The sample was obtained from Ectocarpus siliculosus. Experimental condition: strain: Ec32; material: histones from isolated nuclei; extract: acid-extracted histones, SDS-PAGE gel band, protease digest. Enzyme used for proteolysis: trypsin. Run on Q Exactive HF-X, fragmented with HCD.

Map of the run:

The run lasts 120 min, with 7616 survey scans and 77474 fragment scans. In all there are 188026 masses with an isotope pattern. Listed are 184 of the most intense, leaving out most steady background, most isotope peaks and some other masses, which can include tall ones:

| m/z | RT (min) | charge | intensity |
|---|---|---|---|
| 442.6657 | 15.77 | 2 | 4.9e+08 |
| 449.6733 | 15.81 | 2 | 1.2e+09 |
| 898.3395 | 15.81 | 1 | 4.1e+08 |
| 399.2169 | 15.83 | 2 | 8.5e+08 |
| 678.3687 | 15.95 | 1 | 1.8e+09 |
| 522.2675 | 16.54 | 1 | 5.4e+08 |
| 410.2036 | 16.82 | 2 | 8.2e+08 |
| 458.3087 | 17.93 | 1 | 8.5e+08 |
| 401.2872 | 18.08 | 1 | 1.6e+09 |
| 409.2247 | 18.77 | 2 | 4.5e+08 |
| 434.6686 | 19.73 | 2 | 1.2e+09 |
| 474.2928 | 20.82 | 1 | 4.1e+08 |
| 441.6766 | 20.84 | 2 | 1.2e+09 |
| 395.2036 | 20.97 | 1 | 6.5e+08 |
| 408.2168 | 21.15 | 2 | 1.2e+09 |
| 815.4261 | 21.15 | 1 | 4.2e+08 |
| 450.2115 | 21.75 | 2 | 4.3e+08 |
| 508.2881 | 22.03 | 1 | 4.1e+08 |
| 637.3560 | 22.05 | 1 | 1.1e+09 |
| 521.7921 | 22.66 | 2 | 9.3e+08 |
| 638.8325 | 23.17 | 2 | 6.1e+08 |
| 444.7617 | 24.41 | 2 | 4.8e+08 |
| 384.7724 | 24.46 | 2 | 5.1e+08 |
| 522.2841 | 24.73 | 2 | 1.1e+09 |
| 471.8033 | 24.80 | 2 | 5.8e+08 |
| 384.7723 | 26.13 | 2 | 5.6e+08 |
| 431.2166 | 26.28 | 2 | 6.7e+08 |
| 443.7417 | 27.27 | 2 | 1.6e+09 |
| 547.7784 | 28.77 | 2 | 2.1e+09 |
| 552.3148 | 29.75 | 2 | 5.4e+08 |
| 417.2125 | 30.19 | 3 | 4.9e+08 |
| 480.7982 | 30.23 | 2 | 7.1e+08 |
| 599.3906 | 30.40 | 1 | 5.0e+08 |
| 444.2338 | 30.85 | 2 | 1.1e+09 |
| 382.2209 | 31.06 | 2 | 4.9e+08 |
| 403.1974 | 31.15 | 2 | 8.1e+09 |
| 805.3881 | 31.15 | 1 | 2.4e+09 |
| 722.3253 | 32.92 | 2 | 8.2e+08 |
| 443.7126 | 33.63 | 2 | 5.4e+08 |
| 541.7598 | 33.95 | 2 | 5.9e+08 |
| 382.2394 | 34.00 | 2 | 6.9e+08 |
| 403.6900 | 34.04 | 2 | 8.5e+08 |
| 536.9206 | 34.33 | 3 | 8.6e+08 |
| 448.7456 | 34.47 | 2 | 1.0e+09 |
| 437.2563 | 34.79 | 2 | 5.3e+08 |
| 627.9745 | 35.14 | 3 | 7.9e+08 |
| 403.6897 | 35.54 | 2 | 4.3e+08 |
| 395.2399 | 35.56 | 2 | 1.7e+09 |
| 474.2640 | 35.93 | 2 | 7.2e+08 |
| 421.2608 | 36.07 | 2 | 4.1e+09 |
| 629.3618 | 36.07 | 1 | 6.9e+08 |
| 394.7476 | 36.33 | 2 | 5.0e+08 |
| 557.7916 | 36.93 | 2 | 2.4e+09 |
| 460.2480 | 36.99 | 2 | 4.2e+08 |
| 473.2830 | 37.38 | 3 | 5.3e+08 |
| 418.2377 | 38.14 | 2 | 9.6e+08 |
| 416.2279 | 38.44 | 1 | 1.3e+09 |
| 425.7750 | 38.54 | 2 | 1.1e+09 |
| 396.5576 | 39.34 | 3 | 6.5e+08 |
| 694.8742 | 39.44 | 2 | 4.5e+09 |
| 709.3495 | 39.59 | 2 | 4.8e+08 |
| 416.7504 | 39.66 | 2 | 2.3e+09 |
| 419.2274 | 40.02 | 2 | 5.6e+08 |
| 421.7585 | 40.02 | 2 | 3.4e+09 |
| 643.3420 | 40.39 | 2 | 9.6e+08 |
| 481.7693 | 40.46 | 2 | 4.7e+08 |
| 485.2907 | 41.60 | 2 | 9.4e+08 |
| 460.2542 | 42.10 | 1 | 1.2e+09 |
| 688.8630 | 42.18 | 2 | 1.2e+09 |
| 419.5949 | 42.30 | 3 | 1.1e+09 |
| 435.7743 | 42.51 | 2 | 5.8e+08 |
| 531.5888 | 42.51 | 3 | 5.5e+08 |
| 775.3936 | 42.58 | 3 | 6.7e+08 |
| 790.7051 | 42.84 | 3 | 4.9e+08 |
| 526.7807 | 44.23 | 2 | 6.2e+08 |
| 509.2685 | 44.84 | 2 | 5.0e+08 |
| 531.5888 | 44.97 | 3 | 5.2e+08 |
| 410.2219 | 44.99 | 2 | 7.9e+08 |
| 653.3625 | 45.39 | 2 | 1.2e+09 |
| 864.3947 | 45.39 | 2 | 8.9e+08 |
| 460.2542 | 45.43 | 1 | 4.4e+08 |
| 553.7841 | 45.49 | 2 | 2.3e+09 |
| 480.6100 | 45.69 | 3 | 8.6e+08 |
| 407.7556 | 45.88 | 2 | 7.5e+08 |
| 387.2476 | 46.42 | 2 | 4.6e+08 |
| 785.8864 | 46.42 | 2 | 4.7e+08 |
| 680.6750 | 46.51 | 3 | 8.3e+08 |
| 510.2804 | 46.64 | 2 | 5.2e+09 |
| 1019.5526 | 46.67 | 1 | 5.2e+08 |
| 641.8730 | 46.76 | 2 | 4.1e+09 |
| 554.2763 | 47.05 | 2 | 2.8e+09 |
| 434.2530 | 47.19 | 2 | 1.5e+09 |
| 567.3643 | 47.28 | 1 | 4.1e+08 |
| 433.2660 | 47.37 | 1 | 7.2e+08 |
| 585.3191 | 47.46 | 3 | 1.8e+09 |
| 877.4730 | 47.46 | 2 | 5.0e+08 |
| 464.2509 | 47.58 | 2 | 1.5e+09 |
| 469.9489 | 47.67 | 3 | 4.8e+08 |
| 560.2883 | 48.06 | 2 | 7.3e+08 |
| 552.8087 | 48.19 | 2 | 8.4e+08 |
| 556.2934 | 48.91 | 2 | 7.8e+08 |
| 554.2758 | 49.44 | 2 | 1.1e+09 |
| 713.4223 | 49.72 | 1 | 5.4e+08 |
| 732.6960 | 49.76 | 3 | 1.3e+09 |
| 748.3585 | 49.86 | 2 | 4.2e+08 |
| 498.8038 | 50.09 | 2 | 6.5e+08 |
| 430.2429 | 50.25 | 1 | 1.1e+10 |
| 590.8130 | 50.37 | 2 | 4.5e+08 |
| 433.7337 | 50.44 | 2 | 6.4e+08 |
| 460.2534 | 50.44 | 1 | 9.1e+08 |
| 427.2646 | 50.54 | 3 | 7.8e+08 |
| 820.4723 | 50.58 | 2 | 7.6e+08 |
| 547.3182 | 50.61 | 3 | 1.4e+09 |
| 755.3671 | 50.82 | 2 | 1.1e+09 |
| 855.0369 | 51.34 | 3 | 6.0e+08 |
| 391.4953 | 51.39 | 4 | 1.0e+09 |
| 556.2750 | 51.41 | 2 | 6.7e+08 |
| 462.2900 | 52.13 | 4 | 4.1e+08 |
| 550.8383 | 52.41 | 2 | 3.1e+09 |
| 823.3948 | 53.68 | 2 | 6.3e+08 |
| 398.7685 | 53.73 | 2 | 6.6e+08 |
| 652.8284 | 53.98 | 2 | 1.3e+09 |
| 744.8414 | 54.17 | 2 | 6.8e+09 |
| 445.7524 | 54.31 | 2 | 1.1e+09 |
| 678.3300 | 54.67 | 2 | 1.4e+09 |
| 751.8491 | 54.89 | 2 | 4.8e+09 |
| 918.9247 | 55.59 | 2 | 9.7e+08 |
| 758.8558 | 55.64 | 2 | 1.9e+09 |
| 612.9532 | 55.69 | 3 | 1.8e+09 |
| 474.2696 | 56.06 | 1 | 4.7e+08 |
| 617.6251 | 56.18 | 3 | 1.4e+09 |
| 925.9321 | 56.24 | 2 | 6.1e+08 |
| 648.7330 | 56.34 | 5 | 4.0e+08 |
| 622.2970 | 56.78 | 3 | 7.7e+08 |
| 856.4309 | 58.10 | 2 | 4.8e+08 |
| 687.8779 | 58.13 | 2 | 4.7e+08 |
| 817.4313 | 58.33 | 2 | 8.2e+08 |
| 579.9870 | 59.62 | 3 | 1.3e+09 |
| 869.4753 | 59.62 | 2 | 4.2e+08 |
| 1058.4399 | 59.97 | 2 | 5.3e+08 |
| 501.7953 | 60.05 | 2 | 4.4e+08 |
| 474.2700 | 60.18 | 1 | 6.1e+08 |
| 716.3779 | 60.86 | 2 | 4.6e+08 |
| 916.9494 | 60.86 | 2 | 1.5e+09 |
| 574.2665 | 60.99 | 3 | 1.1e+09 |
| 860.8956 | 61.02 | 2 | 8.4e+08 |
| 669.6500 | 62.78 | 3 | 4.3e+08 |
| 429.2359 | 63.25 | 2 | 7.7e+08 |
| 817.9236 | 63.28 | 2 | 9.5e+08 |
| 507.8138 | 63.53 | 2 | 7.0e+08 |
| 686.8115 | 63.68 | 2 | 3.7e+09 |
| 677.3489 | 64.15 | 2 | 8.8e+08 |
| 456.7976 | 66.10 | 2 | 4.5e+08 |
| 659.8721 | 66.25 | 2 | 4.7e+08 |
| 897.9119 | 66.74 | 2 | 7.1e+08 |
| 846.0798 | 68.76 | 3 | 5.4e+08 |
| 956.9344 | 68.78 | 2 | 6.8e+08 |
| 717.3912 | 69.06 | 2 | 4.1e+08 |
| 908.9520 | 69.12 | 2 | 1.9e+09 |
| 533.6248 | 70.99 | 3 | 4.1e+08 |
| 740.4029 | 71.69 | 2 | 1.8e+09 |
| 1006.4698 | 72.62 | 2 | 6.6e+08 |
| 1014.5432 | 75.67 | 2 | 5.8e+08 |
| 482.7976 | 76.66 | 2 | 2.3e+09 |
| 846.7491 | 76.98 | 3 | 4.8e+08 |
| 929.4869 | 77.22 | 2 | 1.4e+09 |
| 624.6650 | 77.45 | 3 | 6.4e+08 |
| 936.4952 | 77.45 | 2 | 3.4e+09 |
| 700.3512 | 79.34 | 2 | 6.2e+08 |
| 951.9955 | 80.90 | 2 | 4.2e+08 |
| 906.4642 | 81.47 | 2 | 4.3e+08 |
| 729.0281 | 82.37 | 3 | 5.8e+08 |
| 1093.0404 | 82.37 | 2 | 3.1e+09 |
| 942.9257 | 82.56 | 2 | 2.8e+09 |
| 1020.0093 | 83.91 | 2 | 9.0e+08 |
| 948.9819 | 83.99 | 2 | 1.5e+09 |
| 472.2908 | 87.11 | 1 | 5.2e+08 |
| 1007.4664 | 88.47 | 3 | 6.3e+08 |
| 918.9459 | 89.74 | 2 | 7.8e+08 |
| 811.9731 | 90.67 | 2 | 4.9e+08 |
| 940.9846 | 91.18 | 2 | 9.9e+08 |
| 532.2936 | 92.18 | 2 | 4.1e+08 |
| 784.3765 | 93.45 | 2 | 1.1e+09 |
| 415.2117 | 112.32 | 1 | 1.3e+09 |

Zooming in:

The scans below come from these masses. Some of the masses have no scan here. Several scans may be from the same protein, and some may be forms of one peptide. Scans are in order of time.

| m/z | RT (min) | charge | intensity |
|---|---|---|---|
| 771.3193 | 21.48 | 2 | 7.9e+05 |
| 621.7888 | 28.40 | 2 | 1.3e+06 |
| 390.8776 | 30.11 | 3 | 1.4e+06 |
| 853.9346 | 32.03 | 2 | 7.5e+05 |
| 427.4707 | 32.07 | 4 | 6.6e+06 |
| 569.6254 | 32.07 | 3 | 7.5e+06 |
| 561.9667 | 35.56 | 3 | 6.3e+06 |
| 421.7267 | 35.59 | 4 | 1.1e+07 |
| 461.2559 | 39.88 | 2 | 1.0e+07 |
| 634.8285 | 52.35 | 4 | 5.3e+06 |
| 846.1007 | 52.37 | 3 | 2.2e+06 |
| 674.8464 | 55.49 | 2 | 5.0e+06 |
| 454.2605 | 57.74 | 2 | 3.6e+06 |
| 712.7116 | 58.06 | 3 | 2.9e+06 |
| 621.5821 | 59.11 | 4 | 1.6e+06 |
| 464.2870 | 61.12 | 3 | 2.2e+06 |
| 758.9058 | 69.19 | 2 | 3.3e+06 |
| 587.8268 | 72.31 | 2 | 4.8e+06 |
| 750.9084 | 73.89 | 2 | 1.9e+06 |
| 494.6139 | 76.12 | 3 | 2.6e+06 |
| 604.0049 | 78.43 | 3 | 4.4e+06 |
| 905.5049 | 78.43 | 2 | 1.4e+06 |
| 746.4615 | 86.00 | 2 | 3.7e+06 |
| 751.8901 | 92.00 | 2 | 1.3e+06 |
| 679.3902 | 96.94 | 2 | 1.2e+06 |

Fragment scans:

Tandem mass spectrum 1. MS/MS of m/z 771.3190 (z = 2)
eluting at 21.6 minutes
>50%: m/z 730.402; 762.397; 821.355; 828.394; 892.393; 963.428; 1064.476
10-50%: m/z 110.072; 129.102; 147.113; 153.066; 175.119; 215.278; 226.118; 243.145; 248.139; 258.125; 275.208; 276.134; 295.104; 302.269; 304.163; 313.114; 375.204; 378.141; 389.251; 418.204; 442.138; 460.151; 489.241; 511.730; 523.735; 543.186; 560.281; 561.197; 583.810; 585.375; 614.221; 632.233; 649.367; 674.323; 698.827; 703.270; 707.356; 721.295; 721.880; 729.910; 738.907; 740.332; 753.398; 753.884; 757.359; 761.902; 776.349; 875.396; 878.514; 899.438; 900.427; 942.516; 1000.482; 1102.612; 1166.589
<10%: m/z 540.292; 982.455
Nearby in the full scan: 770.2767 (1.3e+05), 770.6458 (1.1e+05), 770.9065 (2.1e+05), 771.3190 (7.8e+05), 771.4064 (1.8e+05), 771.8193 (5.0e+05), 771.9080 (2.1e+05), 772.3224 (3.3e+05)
Assignment: EGGSM[Oxidation]TAAM[Oxidation]NAANER (confident, 99%)
Source protein: 1-deoxy-D-xylulose 5-phosphate reductoisomerase, apicoplastic (DXR, D7FLF2)
Fragment assignments: y1 175.119 | y2 304.163 | b4-H2O 313.114 | y3 418.204 | b5-H2O 460.151 | y4 489.241 | y10-H2O(2+) 523.735 | y5 560.281 | b6-H2O 561.197 | b7-H2O 632.233 | y6 674.323 | b8-H2O 703.270 | y7-CH4SO 757.359 | y7 821.355 | y8-CH4SO 828.394 | y8 892.393 | y9-CH4SO 899.438 | y9 963.428 | y10-CH4SO 1000.482 | y10 1064.476

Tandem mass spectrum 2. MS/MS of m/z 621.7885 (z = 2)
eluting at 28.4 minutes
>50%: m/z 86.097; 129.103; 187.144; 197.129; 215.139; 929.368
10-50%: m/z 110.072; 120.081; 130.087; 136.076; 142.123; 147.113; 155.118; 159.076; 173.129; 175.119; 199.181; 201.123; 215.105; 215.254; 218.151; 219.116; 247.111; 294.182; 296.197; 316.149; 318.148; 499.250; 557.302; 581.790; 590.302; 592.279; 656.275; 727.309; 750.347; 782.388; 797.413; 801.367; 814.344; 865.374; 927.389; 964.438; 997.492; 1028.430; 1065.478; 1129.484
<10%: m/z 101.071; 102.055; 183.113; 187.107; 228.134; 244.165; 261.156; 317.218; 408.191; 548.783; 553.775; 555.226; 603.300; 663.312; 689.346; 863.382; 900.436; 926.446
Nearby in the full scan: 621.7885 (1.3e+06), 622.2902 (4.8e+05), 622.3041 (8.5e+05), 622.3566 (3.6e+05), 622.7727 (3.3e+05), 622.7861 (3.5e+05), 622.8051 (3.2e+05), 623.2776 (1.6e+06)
Assignment: ITVDSATM[Oxidation]M[Oxidation]NK (confident, 99%)
Source protein: 1-deoxy-D-xylulose 5-phosphate reductoisomerase, apicoplastic (DXR, D7FLF2)
Fragment assignments: immonium L/I 86.097 | y1-H2O 129.103 | y1-NH3 130.087 | y1 147.113 | int SA 159.076 | int TV-CO 173.129 | int TV-H2O 183.113 | a2 187.144 | b2-H2O 197.129 | int TV 201.123 | b2 215.139 | y2 261.156 | b3-H2O 296.197 | int TVD 316.149 | y3 408.191 | y4 555.226 | y5-CH4SO 592.279 | y5 656.275 | y6-CH4SO 663.312 | y6 727.309 | y7-CH4SO 750.347 | y7 814.344 | y8-CH4SO 865.374 | y8 929.368 | y9-CH4SO 964.438 | y9 1028.430 | y10 1129.484

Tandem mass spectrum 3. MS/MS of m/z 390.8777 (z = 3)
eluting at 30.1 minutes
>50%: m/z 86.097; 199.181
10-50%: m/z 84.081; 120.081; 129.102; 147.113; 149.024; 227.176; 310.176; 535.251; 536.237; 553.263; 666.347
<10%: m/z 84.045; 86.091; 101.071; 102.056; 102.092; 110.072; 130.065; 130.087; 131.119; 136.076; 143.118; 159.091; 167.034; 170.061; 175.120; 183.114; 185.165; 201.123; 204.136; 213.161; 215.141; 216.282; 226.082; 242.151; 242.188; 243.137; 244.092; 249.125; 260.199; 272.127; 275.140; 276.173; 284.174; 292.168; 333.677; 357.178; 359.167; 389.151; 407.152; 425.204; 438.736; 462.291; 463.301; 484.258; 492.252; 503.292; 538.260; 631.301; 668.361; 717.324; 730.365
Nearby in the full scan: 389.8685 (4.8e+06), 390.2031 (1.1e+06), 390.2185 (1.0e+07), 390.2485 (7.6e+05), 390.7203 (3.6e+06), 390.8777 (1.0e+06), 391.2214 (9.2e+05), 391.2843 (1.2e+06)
Assignment: VIEVVM[Oxidation]EAHK (confident, 98%)
Source protein: 1-deoxy-D-xylulose 5-phosphate reductoisomerase, apicoplastic (DXR, D7FLF2)
Fragment assignments: immonium E-H2O 84.045 | immonium K-NH3 84.081 | immonium L/I 86.097 | immonium E 102.056 | immonium H 110.072 | y1-H2O 129.102 | y1-NH3 130.087 | y1 147.113 | a2 185.165 | b2 213.161 | y2 284.174 | y4 484.258 | y5 631.301 | y6 730.365

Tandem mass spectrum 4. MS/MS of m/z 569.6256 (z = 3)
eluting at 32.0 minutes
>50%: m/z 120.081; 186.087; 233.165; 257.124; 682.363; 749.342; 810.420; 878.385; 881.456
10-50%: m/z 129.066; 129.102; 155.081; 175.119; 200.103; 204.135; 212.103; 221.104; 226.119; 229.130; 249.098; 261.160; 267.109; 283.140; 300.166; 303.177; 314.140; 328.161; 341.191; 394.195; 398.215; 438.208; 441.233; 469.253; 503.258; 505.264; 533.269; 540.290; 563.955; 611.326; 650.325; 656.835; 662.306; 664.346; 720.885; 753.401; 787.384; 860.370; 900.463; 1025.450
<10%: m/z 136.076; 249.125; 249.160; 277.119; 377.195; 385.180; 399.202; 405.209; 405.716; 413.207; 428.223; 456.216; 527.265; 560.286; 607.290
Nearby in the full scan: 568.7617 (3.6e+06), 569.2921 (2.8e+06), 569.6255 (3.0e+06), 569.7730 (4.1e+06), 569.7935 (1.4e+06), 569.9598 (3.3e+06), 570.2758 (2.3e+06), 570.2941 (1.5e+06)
Assignment: EHKPDTVIHFAEQR (confident, 99%)
Source protein: UDP-sulfoquinovose synthase, plastid (Esi_0076_0039, D8LSQ1)
Fragment assignments: immonium F 120.081 | y1 175.119 | b2-H2O 249.098 | b2 267.109 | y2 303.177 | b3-H2O 377.195 | y6(2+) 394.195 | int IHFA 469.253 | y4 503.258 | parent-NH3(3+) 563.955 | b5 607.290 | y5 650.325 | y11(2+) 656.835 | y12(2+) 720.885 | y6 787.384 | y7 900.463
Another precursor seems to contribute: LFESEQTER/2 at m/z 569.77, with b2 261.160 | y3 405.209 | y4 533.269 | y5 662.306 | y6 749.342 | y7 878.385 | y8 1025.450

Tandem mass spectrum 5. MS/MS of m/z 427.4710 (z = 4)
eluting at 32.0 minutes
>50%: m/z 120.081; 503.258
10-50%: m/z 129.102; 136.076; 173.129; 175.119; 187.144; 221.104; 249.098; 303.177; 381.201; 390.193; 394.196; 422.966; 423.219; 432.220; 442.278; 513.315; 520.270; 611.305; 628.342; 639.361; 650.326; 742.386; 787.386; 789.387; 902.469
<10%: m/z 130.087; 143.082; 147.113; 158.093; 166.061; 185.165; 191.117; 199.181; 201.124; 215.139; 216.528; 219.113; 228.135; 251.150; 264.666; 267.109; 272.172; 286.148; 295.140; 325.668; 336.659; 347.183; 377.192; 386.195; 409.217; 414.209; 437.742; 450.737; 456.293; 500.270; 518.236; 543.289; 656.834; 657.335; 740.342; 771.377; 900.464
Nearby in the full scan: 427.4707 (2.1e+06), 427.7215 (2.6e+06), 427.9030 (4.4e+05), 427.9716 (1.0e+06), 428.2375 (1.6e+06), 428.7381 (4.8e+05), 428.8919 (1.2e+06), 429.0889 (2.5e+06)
The same neutral mass as scan 4, in a different charge state and at about the same time. The peaks in common include that scan's y1, y2, y4, y5, y6, y6(2+), y7 and y11(2+).
Assignment: EHKPDTVIHFAEQR (confident, 99%)
Source protein: UDP-sulfoquinovose synthase, plastid (Esi_0076_0039, D8LSQ1)
Fragment assignments: immonium F 120.081 | y1-NH3 158.093 | int TV-CO 173.129 | y1 175.119 | int FA-CO 191.117 | int TV 201.124 | int FA 219.113 | b2-H2O 249.098 | int IH 251.150 | b2 267.109 | y2-NH3 286.148 | b5-H2O(2+) 295.140 | y2 303.177 | y5(2+) 325.668 | b3-H2O 377.192 | y6(2+) 394.196 | y3-H2O 414.209 | parent-H2O(4+) 422.966 | parent-NH3(4+) 423.219 | y3 432.220 | y7(2+) 450.737 | y8(2+) 500.270 | y4 503.258 | b9-H2O(2+) 520.270 | y5 650.326 | y11(2+) 656.834 | y11(2+) 13C 657.335 | y6 787.386 | b7-H2O 789.387 | y7 900.464 | b8-H2O 902.469

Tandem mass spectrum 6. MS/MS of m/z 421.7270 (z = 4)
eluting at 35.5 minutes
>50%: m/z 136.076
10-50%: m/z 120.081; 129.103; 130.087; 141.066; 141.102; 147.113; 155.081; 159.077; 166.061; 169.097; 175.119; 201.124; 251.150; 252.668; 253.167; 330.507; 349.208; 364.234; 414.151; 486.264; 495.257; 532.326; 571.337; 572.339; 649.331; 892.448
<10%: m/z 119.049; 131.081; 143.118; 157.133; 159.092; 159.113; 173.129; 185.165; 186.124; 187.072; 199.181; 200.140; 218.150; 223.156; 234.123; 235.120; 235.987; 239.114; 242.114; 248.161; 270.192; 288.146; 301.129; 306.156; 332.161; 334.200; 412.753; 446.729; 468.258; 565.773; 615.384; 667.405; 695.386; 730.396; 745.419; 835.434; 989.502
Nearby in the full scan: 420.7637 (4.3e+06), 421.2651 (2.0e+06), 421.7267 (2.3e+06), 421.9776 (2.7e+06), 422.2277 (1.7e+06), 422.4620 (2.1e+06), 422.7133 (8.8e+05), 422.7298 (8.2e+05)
Assignment: ILHPAYPGSVYHTTK (confident, 98%)
Source protein: UDP-sulfoquinovose synthase, plastid (Esi_0076_0039, D8LSQ1)
Fragment assignments: y1-H2O 129.103 | y1-NH3 130.087 | immonium Y 136.076 | int PA-CO 141.102 | y1 147.113 | int PG 155.081 | int PA 169.097 | a2 199.181 | int LH-CO 223.156 | int HP 235.120 | int HT 239.114 | int PGS 242.114 | y2 248.161 | int LH 251.150 | int YH 301.129 | int HPA 306.156 | y9(3+) 330.507 | int PAY 332.161 | y3 349.208 | b3 364.234 | y8(2+) 446.729 | y4-H2O 468.258 | y4 486.264 | y9(2+) 495.257 | b5 532.326 | y5 649.331 | b6 695.386 | y6-H2O 730.396 | y7 835.434 | y8 892.448 | y9 989.502

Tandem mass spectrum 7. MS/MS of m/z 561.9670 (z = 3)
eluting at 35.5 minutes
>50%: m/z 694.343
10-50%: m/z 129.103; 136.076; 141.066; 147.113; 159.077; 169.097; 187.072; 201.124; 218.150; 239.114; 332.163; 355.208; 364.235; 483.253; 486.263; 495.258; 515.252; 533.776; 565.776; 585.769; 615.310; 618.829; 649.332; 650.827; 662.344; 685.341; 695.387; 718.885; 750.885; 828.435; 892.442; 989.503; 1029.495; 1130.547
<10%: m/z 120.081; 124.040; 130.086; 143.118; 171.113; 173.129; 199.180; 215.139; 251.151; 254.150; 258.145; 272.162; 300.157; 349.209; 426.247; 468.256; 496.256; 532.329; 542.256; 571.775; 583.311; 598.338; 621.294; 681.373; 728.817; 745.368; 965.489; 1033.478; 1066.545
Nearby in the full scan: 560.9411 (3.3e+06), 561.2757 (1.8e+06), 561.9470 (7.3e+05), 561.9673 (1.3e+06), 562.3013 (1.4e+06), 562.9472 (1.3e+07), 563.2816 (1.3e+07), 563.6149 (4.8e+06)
The same neutral mass as scan 6, at another charge and at about the same time. Shared peaks include that scan's b6, y1, y3, y4, y5, y8, y9 and y9(2+).
Assignment: ILHPAYPGSVYHTTK (confident, 99%)
Source protein: UDP-sulfoquinovose synthase, plastid (Esi_0076_0039, D8LSQ1)
Fragment assignments: y1-H2O 129.103 | y1-NH3 130.086 | immonium Y 136.076 | y1 147.113 | a2 199.180 | int PAY 332.163 | y3 349.209 | b3 364.235 | y4-H2O 468.256 | y4 486.263 | y9(2+) 495.258 | b5 532.329 | y5 649.332 | b6 695.387 | y8 892.442 | y9 989.503
Another precursor seems to contribute: GEISAVTHFM[Oxidation]TAAHAK/3 at m/z 562.95, with b2 187.072 | y2 218.150 | b3 300.157 | y3 355.208 | y4 426.247 | y7 745.368 | y9 1029.495 | y10 1130.547

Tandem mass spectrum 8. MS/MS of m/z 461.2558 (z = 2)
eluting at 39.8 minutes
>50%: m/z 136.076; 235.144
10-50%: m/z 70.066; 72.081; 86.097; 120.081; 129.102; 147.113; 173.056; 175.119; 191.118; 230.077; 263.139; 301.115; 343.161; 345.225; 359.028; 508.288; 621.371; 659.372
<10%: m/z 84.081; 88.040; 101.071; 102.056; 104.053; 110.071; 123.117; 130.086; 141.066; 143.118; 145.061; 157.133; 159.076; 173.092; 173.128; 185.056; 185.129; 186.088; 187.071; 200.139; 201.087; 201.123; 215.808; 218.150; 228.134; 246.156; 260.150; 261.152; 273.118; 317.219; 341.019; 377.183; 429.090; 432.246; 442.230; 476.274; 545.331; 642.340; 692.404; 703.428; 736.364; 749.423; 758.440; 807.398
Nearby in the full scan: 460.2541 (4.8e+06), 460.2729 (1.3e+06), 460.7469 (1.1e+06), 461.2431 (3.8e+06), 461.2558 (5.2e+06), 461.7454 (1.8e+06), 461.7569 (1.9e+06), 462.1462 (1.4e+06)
Assignment: YVNIDVAK (confident, 99%)
Source protein: UDP-sulfoquinovose synthase, plastid (Esi_0076_0039, D8LSQ1)
Fragment assignments: immonium V 72.081 | immonium K-NH3 84.081 | immonium L/I 86.097 | immonium D 88.040 | y1-H2O 129.102 | y1-NH3 130.086 | immonium Y 136.076 | y1 147.113 | y2-H2O 200.139 | y2-NH3 201.123 | y2 218.150 | int NI 228.134 | a2 235.144 | b2 263.139 | y3 317.219 | int NID 343.161 | b3 377.183 | y4 432.246 | int VNID 442.230 | y5 545.331 | y6 659.372 | y7 758.440
Another precursor seems to contribute: DGGALYVAR/2 at m/z 461.24, with b2 173.056 | y1 175.119 | b3 230.077 | y2 246.156 | b4 301.115 | y3 345.225 | y4 508.288 | y5 621.371

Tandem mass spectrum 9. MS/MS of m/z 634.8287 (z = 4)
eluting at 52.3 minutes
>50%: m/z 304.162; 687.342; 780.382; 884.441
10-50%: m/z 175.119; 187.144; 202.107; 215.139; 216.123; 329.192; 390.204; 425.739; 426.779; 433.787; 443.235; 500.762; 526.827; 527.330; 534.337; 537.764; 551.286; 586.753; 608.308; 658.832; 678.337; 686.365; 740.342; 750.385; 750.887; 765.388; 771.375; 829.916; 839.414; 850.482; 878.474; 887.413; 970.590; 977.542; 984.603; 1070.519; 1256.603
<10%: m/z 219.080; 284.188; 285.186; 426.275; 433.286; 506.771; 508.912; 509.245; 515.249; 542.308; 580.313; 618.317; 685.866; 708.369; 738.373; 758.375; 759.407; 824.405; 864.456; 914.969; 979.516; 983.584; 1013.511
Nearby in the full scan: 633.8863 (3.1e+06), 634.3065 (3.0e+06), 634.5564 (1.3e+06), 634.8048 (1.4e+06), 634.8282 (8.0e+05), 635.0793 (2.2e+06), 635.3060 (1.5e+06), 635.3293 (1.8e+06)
Assignment: LTDLHQGIVWGTNTPQTVRDER (confident, 99%)
Source protein: UDP-sulfoquinovose synthase, plastid (Esi_0076_0039, D8LSQ1)
Fragment assignments: y1 175.119 | a2 187.144 | b2 215.139 | y2 304.162 | y7-H2O(2+) 443.235 | y8(2+) 500.762 | y9(2+) 551.286 | b5 580.313 | y10(2+) 608.308 | y11(2+) 658.832 | y12-H2O(2+) 678.337 | y12(2+) 687.342 | b6 708.369 | y6-NH3 758.375 | b7 765.388 | y13-H2O(2+) 771.375 | y13(2+) 780.382 | y14(2+) 829.916 | a8 850.482 | b8 878.474 | y16(2+) 914.969 | b9 977.542

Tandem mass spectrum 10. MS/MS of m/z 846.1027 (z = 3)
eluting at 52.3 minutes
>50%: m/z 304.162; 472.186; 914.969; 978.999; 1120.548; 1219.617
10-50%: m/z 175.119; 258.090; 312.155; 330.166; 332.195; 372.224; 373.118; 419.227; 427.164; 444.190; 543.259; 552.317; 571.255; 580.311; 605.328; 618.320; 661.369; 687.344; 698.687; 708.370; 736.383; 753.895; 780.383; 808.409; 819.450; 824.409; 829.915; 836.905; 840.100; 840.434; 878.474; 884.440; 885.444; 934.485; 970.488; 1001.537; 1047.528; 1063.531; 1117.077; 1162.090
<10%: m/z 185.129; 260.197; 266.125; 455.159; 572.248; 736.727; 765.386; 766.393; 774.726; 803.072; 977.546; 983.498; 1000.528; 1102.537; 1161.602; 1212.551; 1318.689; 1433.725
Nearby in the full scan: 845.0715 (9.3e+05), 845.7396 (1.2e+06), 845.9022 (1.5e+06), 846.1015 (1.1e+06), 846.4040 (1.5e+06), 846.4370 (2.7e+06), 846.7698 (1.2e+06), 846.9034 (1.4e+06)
Same neutral mass as scan 9, in a different charge state and at about the same time. The peaks in common include scan 9's b8, b9, y1, y2, y12(2+), y13(2+), y14(2+) and y16(2+).
Assignment: LTDLHQGIVWGTNTPQTVRDER (confident, 99%)
Source protein: UDP-sulfoquinovose synthase, plastid (Esi_0076_0039, D8LSQ1)
Fragment assignments: y1 175.119 | int HQ 266.125 | y2 304.162 | b3-H2O 312.155 | b3 330.166 | a5 552.317 | b5 580.311 | y12(2+) 687.344 | b6 708.370 | y19(3+) 736.383 | b7 765.386 | y20(3+) 774.726 | y13(2+) 780.383 | b15-H2O(2+) 808.409 | y14(2+) 829.915 | parent-H2O(3+) 840.100 | parent-NH3(3+) 840.434 | b8 878.474 | y16(2+) 914.969 | y17-NH3(2+) 970.488 | b9 977.546 | y17(2+) 978.999 | y8-NH3 983.498 | y18(2+) 1047.528 | b20(2+) 1117.077
Another precursor seems to contribute: C[Carbamidomethyl]PDVVGEDTISVSGGAK/2 at m/z 845.90, with b2 258.090 | y4 332.195 | b3 373.118 | y5 419.227 | b4 472.186 | b5 571.255 | y7 605.328 | y10 934.485 | y11 1063.531 | y12 1120.548 | y13 1219.617 | y14 1318.689

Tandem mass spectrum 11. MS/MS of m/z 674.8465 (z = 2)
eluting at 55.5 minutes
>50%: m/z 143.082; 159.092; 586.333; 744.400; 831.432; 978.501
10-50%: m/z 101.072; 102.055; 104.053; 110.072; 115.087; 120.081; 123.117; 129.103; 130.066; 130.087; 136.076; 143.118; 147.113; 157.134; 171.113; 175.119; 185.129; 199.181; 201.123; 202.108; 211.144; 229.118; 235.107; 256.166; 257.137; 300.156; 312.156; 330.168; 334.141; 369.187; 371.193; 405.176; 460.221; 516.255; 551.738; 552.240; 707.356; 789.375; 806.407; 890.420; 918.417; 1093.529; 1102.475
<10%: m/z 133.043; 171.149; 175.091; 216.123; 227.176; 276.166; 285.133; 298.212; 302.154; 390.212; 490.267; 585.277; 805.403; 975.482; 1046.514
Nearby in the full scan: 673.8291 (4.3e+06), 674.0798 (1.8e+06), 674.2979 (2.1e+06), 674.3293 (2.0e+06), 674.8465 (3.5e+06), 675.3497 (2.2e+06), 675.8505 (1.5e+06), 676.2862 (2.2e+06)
Assignment: AALDFSASPVNTR (confident, 99%)
Source protein: 1-deoxy-D-xylulose 5-phosphate reductoisomerase, apicoplastic (DXR, D7FLF2)
Fragment assignments: a2 115.087 | immonium F 120.081 | b2 143.082 | int AL-CO 157.134 | y1 175.119 | int AL 185.129 | int LD-CO 201.123 | int LD 229.118 | int FS 235.107 | b3 256.166 | y2 276.166 | int ALD 300.156 | b4 371.193 | y3 390.212 | y5 586.333 | y7 744.400 | y8 831.432 | y9 978.501 | y10 1093.529

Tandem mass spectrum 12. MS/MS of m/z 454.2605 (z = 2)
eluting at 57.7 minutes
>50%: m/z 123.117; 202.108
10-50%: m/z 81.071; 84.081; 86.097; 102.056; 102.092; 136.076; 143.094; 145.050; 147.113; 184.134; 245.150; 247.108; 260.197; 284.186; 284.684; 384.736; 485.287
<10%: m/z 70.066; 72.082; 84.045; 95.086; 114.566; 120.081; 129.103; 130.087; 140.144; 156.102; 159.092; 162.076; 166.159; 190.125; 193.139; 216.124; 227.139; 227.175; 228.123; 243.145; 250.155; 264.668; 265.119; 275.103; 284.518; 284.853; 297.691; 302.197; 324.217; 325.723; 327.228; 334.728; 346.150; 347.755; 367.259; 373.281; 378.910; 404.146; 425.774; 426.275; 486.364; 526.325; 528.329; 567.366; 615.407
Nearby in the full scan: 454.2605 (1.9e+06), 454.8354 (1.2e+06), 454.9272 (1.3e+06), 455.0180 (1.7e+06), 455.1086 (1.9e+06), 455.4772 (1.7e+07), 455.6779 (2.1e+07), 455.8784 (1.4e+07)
Assignment: EYELLLK (probable, 90%)
Source protein: UDP-sulfoquinovose synthase, plastid (Esi_0076_0039, D8LSQ1)
Fragment assignments: immonium E-H2O 84.045 | immonium K-NH3 84.081 | immonium L/I 86.097 | a1 102.056 | y1-H2O 129.103 | y1-NH3 130.087 | immonium Y 136.076 | y1 147.113 | y2 260.197 | a2 265.119 | b2-H2O 275.103 | y3 373.281 | b3-H2O 404.146 | y4 486.364 | y5 615.407

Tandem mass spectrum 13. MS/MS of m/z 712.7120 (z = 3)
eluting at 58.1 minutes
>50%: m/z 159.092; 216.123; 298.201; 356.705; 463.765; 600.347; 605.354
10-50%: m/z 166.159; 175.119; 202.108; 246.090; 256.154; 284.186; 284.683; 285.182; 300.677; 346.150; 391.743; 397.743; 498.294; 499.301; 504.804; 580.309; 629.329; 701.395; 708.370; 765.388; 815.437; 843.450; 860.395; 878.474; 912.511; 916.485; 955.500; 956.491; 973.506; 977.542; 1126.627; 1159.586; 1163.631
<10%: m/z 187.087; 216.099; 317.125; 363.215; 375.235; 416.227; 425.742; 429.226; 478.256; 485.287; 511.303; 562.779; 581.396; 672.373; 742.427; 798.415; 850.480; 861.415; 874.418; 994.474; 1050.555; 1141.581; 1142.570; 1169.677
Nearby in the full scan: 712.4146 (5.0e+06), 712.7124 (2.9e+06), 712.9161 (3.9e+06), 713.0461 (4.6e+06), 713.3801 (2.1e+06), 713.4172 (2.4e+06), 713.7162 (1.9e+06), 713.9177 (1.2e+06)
Compared with scan 9, the neutral mass is about 400.17 Da lighter. Shared peaks include scan 9's b5, b6, b7, b8, b9 and y1. Shifted by that mass, divided by the ion's charge: that scan's y8(2+) to 300.677 (y5(2+) here).
Assignment: LTDLHQGIVWGTNTPQTVR (confident, 99%)
Source protein: UDP-sulfoquinovose synthase, plastid (Esi_0076_0039, D8LSQ1)
Fragment assignments: immonium W 159.092 | y1 175.119 | y5(2+) 300.677 | y3 375.235 | y9-H2O(2+) 478.256 | y4-H2O 485.287 | b5 580.309 | y5 600.347 | y6 701.395 | b6 708.370 | b7 765.388 | y7-NH3 798.415 | y7 815.437 | a8 850.480 | b8 878.474 | y8 916.485 | y9-H2O 955.500 | y9 973.506 | b9 977.542 | y10-H2O 1141.581 | y10-NH3 1142.570 | y10 1159.586 | b10 1163.631

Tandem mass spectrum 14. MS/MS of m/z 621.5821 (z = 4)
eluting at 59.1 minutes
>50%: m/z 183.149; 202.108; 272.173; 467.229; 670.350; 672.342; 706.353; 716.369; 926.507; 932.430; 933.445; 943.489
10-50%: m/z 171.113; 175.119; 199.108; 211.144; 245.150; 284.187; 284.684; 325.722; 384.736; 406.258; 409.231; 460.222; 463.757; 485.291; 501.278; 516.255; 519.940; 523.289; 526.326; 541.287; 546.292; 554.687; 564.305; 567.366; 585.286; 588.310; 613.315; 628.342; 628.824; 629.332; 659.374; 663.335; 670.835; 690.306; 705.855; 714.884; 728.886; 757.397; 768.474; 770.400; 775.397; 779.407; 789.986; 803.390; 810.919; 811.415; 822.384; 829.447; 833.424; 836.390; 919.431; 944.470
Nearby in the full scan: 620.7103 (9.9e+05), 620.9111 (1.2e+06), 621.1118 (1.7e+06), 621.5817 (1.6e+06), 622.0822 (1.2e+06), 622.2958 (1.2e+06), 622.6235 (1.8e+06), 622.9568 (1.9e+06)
Assignment: RRIDLELGC[Propionamide]ESLTPIQSPQTR (likely, 65%) or other (unlikely, 35%)
Source protein: UDP-sulfoquinovose synthase, plastid (Esi_0076_0039, D8LSQ1), if the peptide is right
Fragment assignments: y1 175.119 | y8(2+) 463.757 | y4 501.278 | b13(3+) 519.940 | int PIQSP 523.289 | b9(2+) 564.305 | y5 588.310 | b10(2+) 628.824 | b11-H2O(2+) 663.335 | y12-NH3(2+) 670.350 | b11(2+) 672.342 | y6 716.369 | b12(2+) 728.886 | b20(3+) 770.400 | b13(2+) 779.407 | y7 829.447 | y8 926.507

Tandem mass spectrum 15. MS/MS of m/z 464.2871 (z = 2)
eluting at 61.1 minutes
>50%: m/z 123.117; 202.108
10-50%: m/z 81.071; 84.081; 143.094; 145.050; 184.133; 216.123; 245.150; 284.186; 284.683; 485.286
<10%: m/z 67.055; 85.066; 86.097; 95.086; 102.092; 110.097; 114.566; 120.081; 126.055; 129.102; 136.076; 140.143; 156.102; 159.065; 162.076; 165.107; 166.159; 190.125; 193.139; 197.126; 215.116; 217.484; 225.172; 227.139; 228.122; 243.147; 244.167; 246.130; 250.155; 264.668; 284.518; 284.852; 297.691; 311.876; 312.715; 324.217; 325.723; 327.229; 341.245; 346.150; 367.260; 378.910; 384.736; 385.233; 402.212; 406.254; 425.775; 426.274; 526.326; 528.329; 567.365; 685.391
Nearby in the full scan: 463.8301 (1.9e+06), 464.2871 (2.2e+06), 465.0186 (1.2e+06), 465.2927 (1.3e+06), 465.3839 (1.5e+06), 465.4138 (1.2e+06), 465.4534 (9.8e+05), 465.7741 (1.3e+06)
Assignment: unidentified

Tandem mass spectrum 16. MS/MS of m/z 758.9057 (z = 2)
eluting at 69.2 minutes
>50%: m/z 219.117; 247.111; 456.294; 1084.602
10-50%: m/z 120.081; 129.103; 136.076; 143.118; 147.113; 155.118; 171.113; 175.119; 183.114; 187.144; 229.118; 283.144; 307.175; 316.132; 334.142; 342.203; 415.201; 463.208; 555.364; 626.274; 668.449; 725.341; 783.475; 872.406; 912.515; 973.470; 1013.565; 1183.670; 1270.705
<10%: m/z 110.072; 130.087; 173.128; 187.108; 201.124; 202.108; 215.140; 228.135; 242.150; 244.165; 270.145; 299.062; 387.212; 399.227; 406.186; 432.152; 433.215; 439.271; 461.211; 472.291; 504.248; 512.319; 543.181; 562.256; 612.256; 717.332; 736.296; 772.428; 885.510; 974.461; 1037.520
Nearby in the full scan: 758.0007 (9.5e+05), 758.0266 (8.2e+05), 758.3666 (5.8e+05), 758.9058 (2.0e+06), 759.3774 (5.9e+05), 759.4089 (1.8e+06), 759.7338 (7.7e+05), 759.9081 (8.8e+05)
Assignment: M[Oxidation]VSVATEDLVPALR (confident, 99%)
Source protein: 1-deoxy-D-xylulose 5-phosphate reductoisomerase, apicoplastic (DXR, D7FLF2)
Fragment assignments: int VA-CO 143.118 | int VA 171.113 | y1 175.119 | b2-CH4SO 183.114 | int VS 187.108 | int DL-CO 201.124 | a2 219.117 | int DL 229.118 | b2 247.111 | b3-CH4SO 270.145 | b3-H2O 316.132 | b3 334.142 | b4-H2O 415.201 | b4 433.215 | y4-NH3 439.271 | y4 456.294 | b5 504.248 | y5 555.364 | y6 668.449 | y7 783.475 | y8 912.515 | y9 1013.565 | y10 1084.602 | y11 1183.670 | y12 1270.705

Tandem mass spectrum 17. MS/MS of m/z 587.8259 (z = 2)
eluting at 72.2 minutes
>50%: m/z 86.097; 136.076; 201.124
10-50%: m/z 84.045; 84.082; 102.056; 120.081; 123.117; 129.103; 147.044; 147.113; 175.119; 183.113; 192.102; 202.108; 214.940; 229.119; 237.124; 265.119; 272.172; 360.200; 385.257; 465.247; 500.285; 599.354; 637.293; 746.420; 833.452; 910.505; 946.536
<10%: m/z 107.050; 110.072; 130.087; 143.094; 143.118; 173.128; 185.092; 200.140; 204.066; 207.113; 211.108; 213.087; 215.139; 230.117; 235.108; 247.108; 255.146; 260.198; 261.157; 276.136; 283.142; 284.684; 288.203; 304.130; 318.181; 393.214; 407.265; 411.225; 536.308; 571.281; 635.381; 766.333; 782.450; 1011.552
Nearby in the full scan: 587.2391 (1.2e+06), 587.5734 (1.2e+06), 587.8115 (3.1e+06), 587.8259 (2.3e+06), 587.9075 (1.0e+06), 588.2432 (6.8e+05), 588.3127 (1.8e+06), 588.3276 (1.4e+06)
Assignment: EVISFVDIPR (confident, 99%)
Source protein: 1-deoxy-D-xylulose 5-phosphate reductoisomerase, apicoplastic (DXR, D7FLF2)
Fragment assignments: immonium E-H2O 84.045 | immonium L/I 86.097 | a1 102.056 | immonium F 120.081 | y1 175.119 | a2 201.124 | int SF-CO 207.113 | b2-H2O 211.108 | b2 229.119 | int SF 235.108 | y2-NH3 255.146 | y2 272.172 | y3 385.257 | b4-H2O 411.225 | y4 500.285 | y5 599.354 | y6 746.420 | y7 833.452 | y8 946.536

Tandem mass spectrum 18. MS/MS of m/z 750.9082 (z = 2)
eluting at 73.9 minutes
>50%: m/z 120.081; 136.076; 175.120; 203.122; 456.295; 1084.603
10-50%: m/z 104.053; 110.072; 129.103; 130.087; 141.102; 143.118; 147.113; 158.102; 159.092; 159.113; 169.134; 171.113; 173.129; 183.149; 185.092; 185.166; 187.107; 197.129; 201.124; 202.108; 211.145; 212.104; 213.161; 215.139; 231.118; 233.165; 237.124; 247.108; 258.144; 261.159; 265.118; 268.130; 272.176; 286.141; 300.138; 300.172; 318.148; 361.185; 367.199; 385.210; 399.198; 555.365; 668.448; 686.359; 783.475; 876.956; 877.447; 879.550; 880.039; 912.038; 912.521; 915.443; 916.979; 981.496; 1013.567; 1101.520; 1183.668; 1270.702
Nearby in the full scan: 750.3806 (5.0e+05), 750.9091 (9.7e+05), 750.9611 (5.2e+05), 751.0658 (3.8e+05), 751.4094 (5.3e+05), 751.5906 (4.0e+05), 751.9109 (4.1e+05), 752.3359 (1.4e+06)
Compared with scan 16, the neutral mass is about 16.00 Da lighter. The peaks in common include that scan's y5, y6, y7, y8, y9, y10, y11 and y12. Moved by the same mass: that scan's b2 to 231.118, b3 to 318.148.
Assignment: MVSVATEDLVPALR (confident, 99%)
Source protein: 1-deoxy-D-xylulose 5-phosphate reductoisomerase, apicoplastic (DXR, D7FLF2)
Fragment assignments: immonium M 104.053 | y1 175.120 | a2 203.122 | b2 231.118 | int SVA 258.144 | b3-H2O 300.138 | b3 318.148 | y4 456.295 | y5 555.365 | y6 668.448 | y7 783.475 | y8 912.521 | y9 1013.567 | y10 1084.603 | y11 1183.668 | y12 1270.702

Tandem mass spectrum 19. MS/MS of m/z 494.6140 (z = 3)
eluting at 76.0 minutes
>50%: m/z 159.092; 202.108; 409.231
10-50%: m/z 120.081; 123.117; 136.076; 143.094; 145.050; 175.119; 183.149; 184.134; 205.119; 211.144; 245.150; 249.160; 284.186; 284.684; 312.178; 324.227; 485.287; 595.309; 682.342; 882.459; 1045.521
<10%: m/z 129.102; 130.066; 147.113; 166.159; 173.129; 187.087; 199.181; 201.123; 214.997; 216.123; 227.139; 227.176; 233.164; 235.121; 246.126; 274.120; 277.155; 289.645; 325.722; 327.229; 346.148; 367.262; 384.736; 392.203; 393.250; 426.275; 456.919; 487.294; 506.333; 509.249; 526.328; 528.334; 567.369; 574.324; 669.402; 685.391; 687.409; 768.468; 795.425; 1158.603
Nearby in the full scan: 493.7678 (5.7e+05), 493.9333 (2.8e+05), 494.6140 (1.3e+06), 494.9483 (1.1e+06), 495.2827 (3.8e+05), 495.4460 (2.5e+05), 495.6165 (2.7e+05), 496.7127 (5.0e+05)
Assignment: LPLLYSLSWPHR (confident, 99%)
Source protein: 1-deoxy-D-xylulose 5-phosphate reductoisomerase, apicoplastic (DXR, D7FLF2)
Fragment assignments: immonium Y 136.076 | immonium W 159.092 | int SL-CO 173.129 | y1 175.119 | a2 183.149 | int LL-CO 199.181 | int SL 201.123 | y3(2+) 205.119 | b2 211.144 | int LL 227.176 | int PH 235.121 | int SW-CO 246.126 | int LY-CO 249.160 | int SW 274.120 | int LY 277.155 | y4-NH3(2+) 289.645 | y2 312.178 | b3 324.227 | y3-NH3 392.203 | y3 409.231 | y11(3+) 456.919 | int PLLY 487.294 | int PLLYS 574.324 | y4 595.309 | b6-H2O 669.402 | y5 682.342 | b6 687.409 | y6 795.425 | y7 882.459 | y8 1045.521 | y9 1158.603

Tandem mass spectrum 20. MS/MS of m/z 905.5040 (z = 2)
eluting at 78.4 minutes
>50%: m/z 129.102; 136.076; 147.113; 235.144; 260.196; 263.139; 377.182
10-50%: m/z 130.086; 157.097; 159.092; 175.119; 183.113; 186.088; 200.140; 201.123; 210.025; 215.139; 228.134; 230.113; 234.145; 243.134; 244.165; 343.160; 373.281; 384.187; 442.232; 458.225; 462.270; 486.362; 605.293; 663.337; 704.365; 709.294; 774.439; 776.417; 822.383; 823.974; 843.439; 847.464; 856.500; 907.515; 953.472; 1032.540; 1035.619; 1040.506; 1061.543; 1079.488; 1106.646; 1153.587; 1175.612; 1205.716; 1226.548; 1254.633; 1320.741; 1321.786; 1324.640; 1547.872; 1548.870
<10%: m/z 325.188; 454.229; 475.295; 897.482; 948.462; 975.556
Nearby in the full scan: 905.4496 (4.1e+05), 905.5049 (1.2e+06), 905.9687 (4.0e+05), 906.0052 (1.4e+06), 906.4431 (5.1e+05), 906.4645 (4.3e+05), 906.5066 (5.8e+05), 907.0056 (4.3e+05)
Relative to scan 8, this peptide measures about 888.50 Da heavier. Recurring here: that scan's b2, b3 and y1. Shifted by that mass: scan 8's y2 to 1106.646 (y9 here), y3 to 1205.716 (y10 here), y4 to 1320.741 (y11 here), y6 to 1547.872 (y13 here).
Assignment: YVNIDVAKEYELLLK (confident, 99%)
Source protein: UDP-sulfoquinovose synthase, plastid (Esi_0076_0039, D8LSQ1)
Fragment assignments: y1-H2O 129.102 | y1-NH3 130.086 | immonium Y 136.076 | y1 147.113 | int AK 200.140 | int EL-CO 215.139 | int NI 228.134 | a2 235.144 | int EL 243.134 | y2 260.196 | b2 263.139 | int NID 343.160 | y3 373.281 | b3 377.182 | int VNID 442.232 | y4 486.362 | b5 605.293 | b6 704.365 | y13(2+) 774.439 | y14(2+) 823.974 | y7 907.515 | b9 1032.540 | y8 1035.619 | y9 1106.646 | y10 1205.716 | y11 1320.741 | b11 1324.640 | y13 1547.872 | y13 13C 1548.870

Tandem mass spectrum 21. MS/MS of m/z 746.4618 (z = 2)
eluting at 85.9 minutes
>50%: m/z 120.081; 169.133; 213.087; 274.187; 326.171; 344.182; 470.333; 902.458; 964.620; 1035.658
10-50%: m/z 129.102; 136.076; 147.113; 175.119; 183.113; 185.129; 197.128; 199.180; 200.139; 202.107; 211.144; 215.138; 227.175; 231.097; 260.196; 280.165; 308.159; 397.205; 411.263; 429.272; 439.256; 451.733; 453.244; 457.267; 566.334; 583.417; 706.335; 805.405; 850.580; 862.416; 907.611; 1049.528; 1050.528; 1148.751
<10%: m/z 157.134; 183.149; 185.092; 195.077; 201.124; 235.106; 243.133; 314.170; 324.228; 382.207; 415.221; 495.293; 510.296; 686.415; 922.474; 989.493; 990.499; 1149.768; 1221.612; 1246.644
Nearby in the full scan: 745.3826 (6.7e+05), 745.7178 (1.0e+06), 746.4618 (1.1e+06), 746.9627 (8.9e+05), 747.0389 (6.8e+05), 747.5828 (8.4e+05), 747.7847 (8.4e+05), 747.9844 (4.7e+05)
Assignment: ETLIAGGPAVLPLLK (confident, 99%)
Source protein: 1-deoxy-D-xylulose 5-phosphate reductoisomerase, apicoplastic (DXR, D7FLF2)
Fragment assignments: y1-H2O 129.102 | y1 147.113 | int IA-CO 157.134 | int LP-CO 183.149 | int IA 185.129 | int TL-H2O 197.128 | int LI-CO 199.180 | int LP 211.144 | b2-H2O 213.087 | int TL 215.138 | int LI 227.175 | b2 231.097 | y2 260.196 | int LPL 324.228 | b3-H2O 326.171 | b3 344.182 | a4 429.272 | b4-H2O 439.256 | b4 457.267 | y4 470.333 | b5-H2O 510.296 | y5 583.417 | y8 850.580 | y10 964.620 | y11 1035.658 | y12 1148.751
Another precursor seems to contribute: YAAQLEALEPVFPVSETDVR/3 at m/z 745.38, with y1 175.119 | b2 235.106 | y2 274.187 | y6 706.335 | y7 805.405 | y8 902.458 | b9 989.493 | y9 1049.528

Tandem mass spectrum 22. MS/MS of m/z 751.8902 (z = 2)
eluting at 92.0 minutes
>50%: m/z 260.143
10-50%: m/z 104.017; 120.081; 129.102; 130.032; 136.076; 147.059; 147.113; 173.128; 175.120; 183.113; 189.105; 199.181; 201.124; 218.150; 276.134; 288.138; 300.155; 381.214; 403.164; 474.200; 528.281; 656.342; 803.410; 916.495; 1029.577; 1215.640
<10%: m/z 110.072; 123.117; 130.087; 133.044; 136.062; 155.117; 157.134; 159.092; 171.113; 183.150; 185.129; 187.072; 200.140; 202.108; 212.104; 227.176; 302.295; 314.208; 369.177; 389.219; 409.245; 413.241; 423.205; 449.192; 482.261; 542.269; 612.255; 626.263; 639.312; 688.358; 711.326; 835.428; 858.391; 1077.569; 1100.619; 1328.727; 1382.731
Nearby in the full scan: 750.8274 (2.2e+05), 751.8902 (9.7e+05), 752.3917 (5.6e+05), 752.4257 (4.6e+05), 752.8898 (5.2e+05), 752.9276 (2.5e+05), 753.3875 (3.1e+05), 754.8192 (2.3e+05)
Assignment: C[Propionamide]LDALLFQFYAK (probable, 90%)
Source protein: UDP-sulfoquinovose synthase, plastid (Esi_0076_0039, D8LSQ1)
Fragment assignments: immonium F 120.081 | y1-H2O 129.102 | y1-NH3 130.087 | immonium Y 136.076 | a1 147.059 | y1 147.113 | int AL-CO 157.134 | int AL 185.129 | int DA 187.072 | int LL-CO 199.181 | y2-H2O 200.140 | y2-NH3 201.124 | y2 218.150 | int LL 227.176 | a2 260.143 | int FQ 276.134 | b2 288.138 | int LDA 300.155 | y3 381.214 | int LFQ 389.219 | b3 403.164 | int LDAL 413.241 | int FQF 423.205 | b4 474.200 | y4 528.281 | y5-NH3 639.312 | y5 656.342 | y6 803.410 | y7 916.495 | y8 1029.577 | y9 1100.619 | y10 1215.640 | y11 1328.727

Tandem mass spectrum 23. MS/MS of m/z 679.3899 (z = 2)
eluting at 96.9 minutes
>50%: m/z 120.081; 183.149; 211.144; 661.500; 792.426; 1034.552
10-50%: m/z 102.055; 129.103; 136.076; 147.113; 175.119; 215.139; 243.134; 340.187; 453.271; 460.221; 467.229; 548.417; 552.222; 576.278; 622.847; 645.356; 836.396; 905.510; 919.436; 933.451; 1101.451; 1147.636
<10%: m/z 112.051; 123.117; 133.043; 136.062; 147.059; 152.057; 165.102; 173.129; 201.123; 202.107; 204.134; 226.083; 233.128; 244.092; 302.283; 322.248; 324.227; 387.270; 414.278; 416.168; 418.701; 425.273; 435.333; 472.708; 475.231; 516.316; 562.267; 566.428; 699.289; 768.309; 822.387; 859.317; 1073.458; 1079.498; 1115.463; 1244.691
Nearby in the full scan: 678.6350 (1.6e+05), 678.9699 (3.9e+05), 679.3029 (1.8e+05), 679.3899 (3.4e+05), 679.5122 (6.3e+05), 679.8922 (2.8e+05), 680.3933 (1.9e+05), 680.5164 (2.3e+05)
Assignment: LPLEIFEEVLR (confident, 99%)
Source protein: Uncharacterized protein (Esi_0027_0009, D7FUB0)
Fragment assignments: immonium E 102.055 | immonium F 120.081 | y1 175.119 | a2 183.149 | b2 211.144 | int LE-CO 215.139 | int LE 243.134 | b3 324.227 | int PLE 340.187 | y3 387.270 | a4 425.273 | b4 453.271 | y4 516.316 | y10(2+) 622.847 | y5 645.356 | y6 792.426 | y7 905.510 | y8 1034.552 | y9 1147.636 | y10 1244.691

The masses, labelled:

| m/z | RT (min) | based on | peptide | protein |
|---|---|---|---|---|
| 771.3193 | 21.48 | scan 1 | EGGSM[Oxidation]TAAM[Oxidation]NAANER | DXR |
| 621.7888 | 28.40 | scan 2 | ITVDSATM[Oxidation]M[Oxidation]NK | DXR |
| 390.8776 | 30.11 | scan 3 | VIEVVM[Oxidation]EAHK | DXR |
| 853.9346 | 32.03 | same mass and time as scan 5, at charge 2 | EHKPDTVIHFAEQR | UDP-sulfoquinovose synthase, plastid (D8LSQ1) |
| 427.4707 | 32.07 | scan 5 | EHKPDTVIHFAEQR | UDP-sulfoquinovose synthase, plastid (D8LSQ1) |
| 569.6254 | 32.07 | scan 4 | EHKPDTVIHFAEQR | UDP-sulfoquinovose synthase, plastid (D8LSQ1) |
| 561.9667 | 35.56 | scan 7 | ILHPAYPGSVYHTTK | UDP-sulfoquinovose synthase, plastid (D8LSQ1) |
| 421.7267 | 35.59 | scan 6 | ILHPAYPGSVYHTTK | UDP-sulfoquinovose synthase, plastid (D8LSQ1) |
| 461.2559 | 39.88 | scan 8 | YVNIDVAK | UDP-sulfoquinovose synthase, plastid (D8LSQ1) |
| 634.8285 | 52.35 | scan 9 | LTDLHQGIVWGTNTPQTVRDER | UDP-sulfoquinovose synthase, plastid (D8LSQ1) |
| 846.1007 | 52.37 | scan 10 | LTDLHQGIVWGTNTPQTVRDER | UDP-sulfoquinovose synthase, plastid (D8LSQ1) |
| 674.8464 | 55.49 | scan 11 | AALDFSASPVNTR | DXR |
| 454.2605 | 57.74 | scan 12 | EYELLLK | UDP-sulfoquinovose synthase, plastid (D8LSQ1) |
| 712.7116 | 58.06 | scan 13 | LTDLHQGIVWGTNTPQTVR | UDP-sulfoquinovose synthase, plastid (D8LSQ1) |
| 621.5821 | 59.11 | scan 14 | RRIDLELGC[Propionamide]ESLTPIQSPQTR (uncertain) | UDP-sulfoquinovose synthase, plastid (D8LSQ1), if the peptide is right |
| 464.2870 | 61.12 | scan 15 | no label | - |
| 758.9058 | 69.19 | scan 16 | M[Oxidation]VSVATEDLVPALR | DXR |
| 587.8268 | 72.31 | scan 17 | EVISFVDIPR | DXR |
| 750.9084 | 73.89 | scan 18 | MVSVATEDLVPALR | DXR |
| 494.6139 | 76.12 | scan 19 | LPLLYSLSWPHR | DXR |
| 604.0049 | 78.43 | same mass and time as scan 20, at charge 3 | YVNIDVAKEYELLLK | UDP-sulfoquinovose synthase, plastid (D8LSQ1) |
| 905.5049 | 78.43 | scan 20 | YVNIDVAKEYELLLK | UDP-sulfoquinovose synthase, plastid (D8LSQ1) |
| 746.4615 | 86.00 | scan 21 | ETLIAGGPAVLPLLK | DXR |
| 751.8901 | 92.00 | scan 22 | C[Propionamide]LDALLFQFYAK | UDP-sulfoquinovose synthase, plastid (D8LSQ1) |
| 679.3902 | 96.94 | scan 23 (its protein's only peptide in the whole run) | LPLEIFEEVLR | Uncharacterized protein (D7FUB0) (rests on one peptide) |

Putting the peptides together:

- Scans 1, 2, 3, 11, 16, 17, 18, 19 and 21: 8 peptides of 1-deoxy-D-xylulose 5-phosphate reductoisomerase, apicoplastic (DXR, D7FLF2). These scans cover residues 4-16, 85-98, 162-176, 244-254, 304-315, 353-367 and 375-394 of its 430 residues.
- Scans 4, 5, 6, 7, 8, 9, 10, 12, 13, 20 and 22: 8 peptides of UDP-sulfoquinovose synthase, plastid (Esi_0076_0039, D8LSQ1). These scans cover residues 160-174, 178-191, 265-291 and 297-318 of its 502 residues. Scan 14 may belong here too.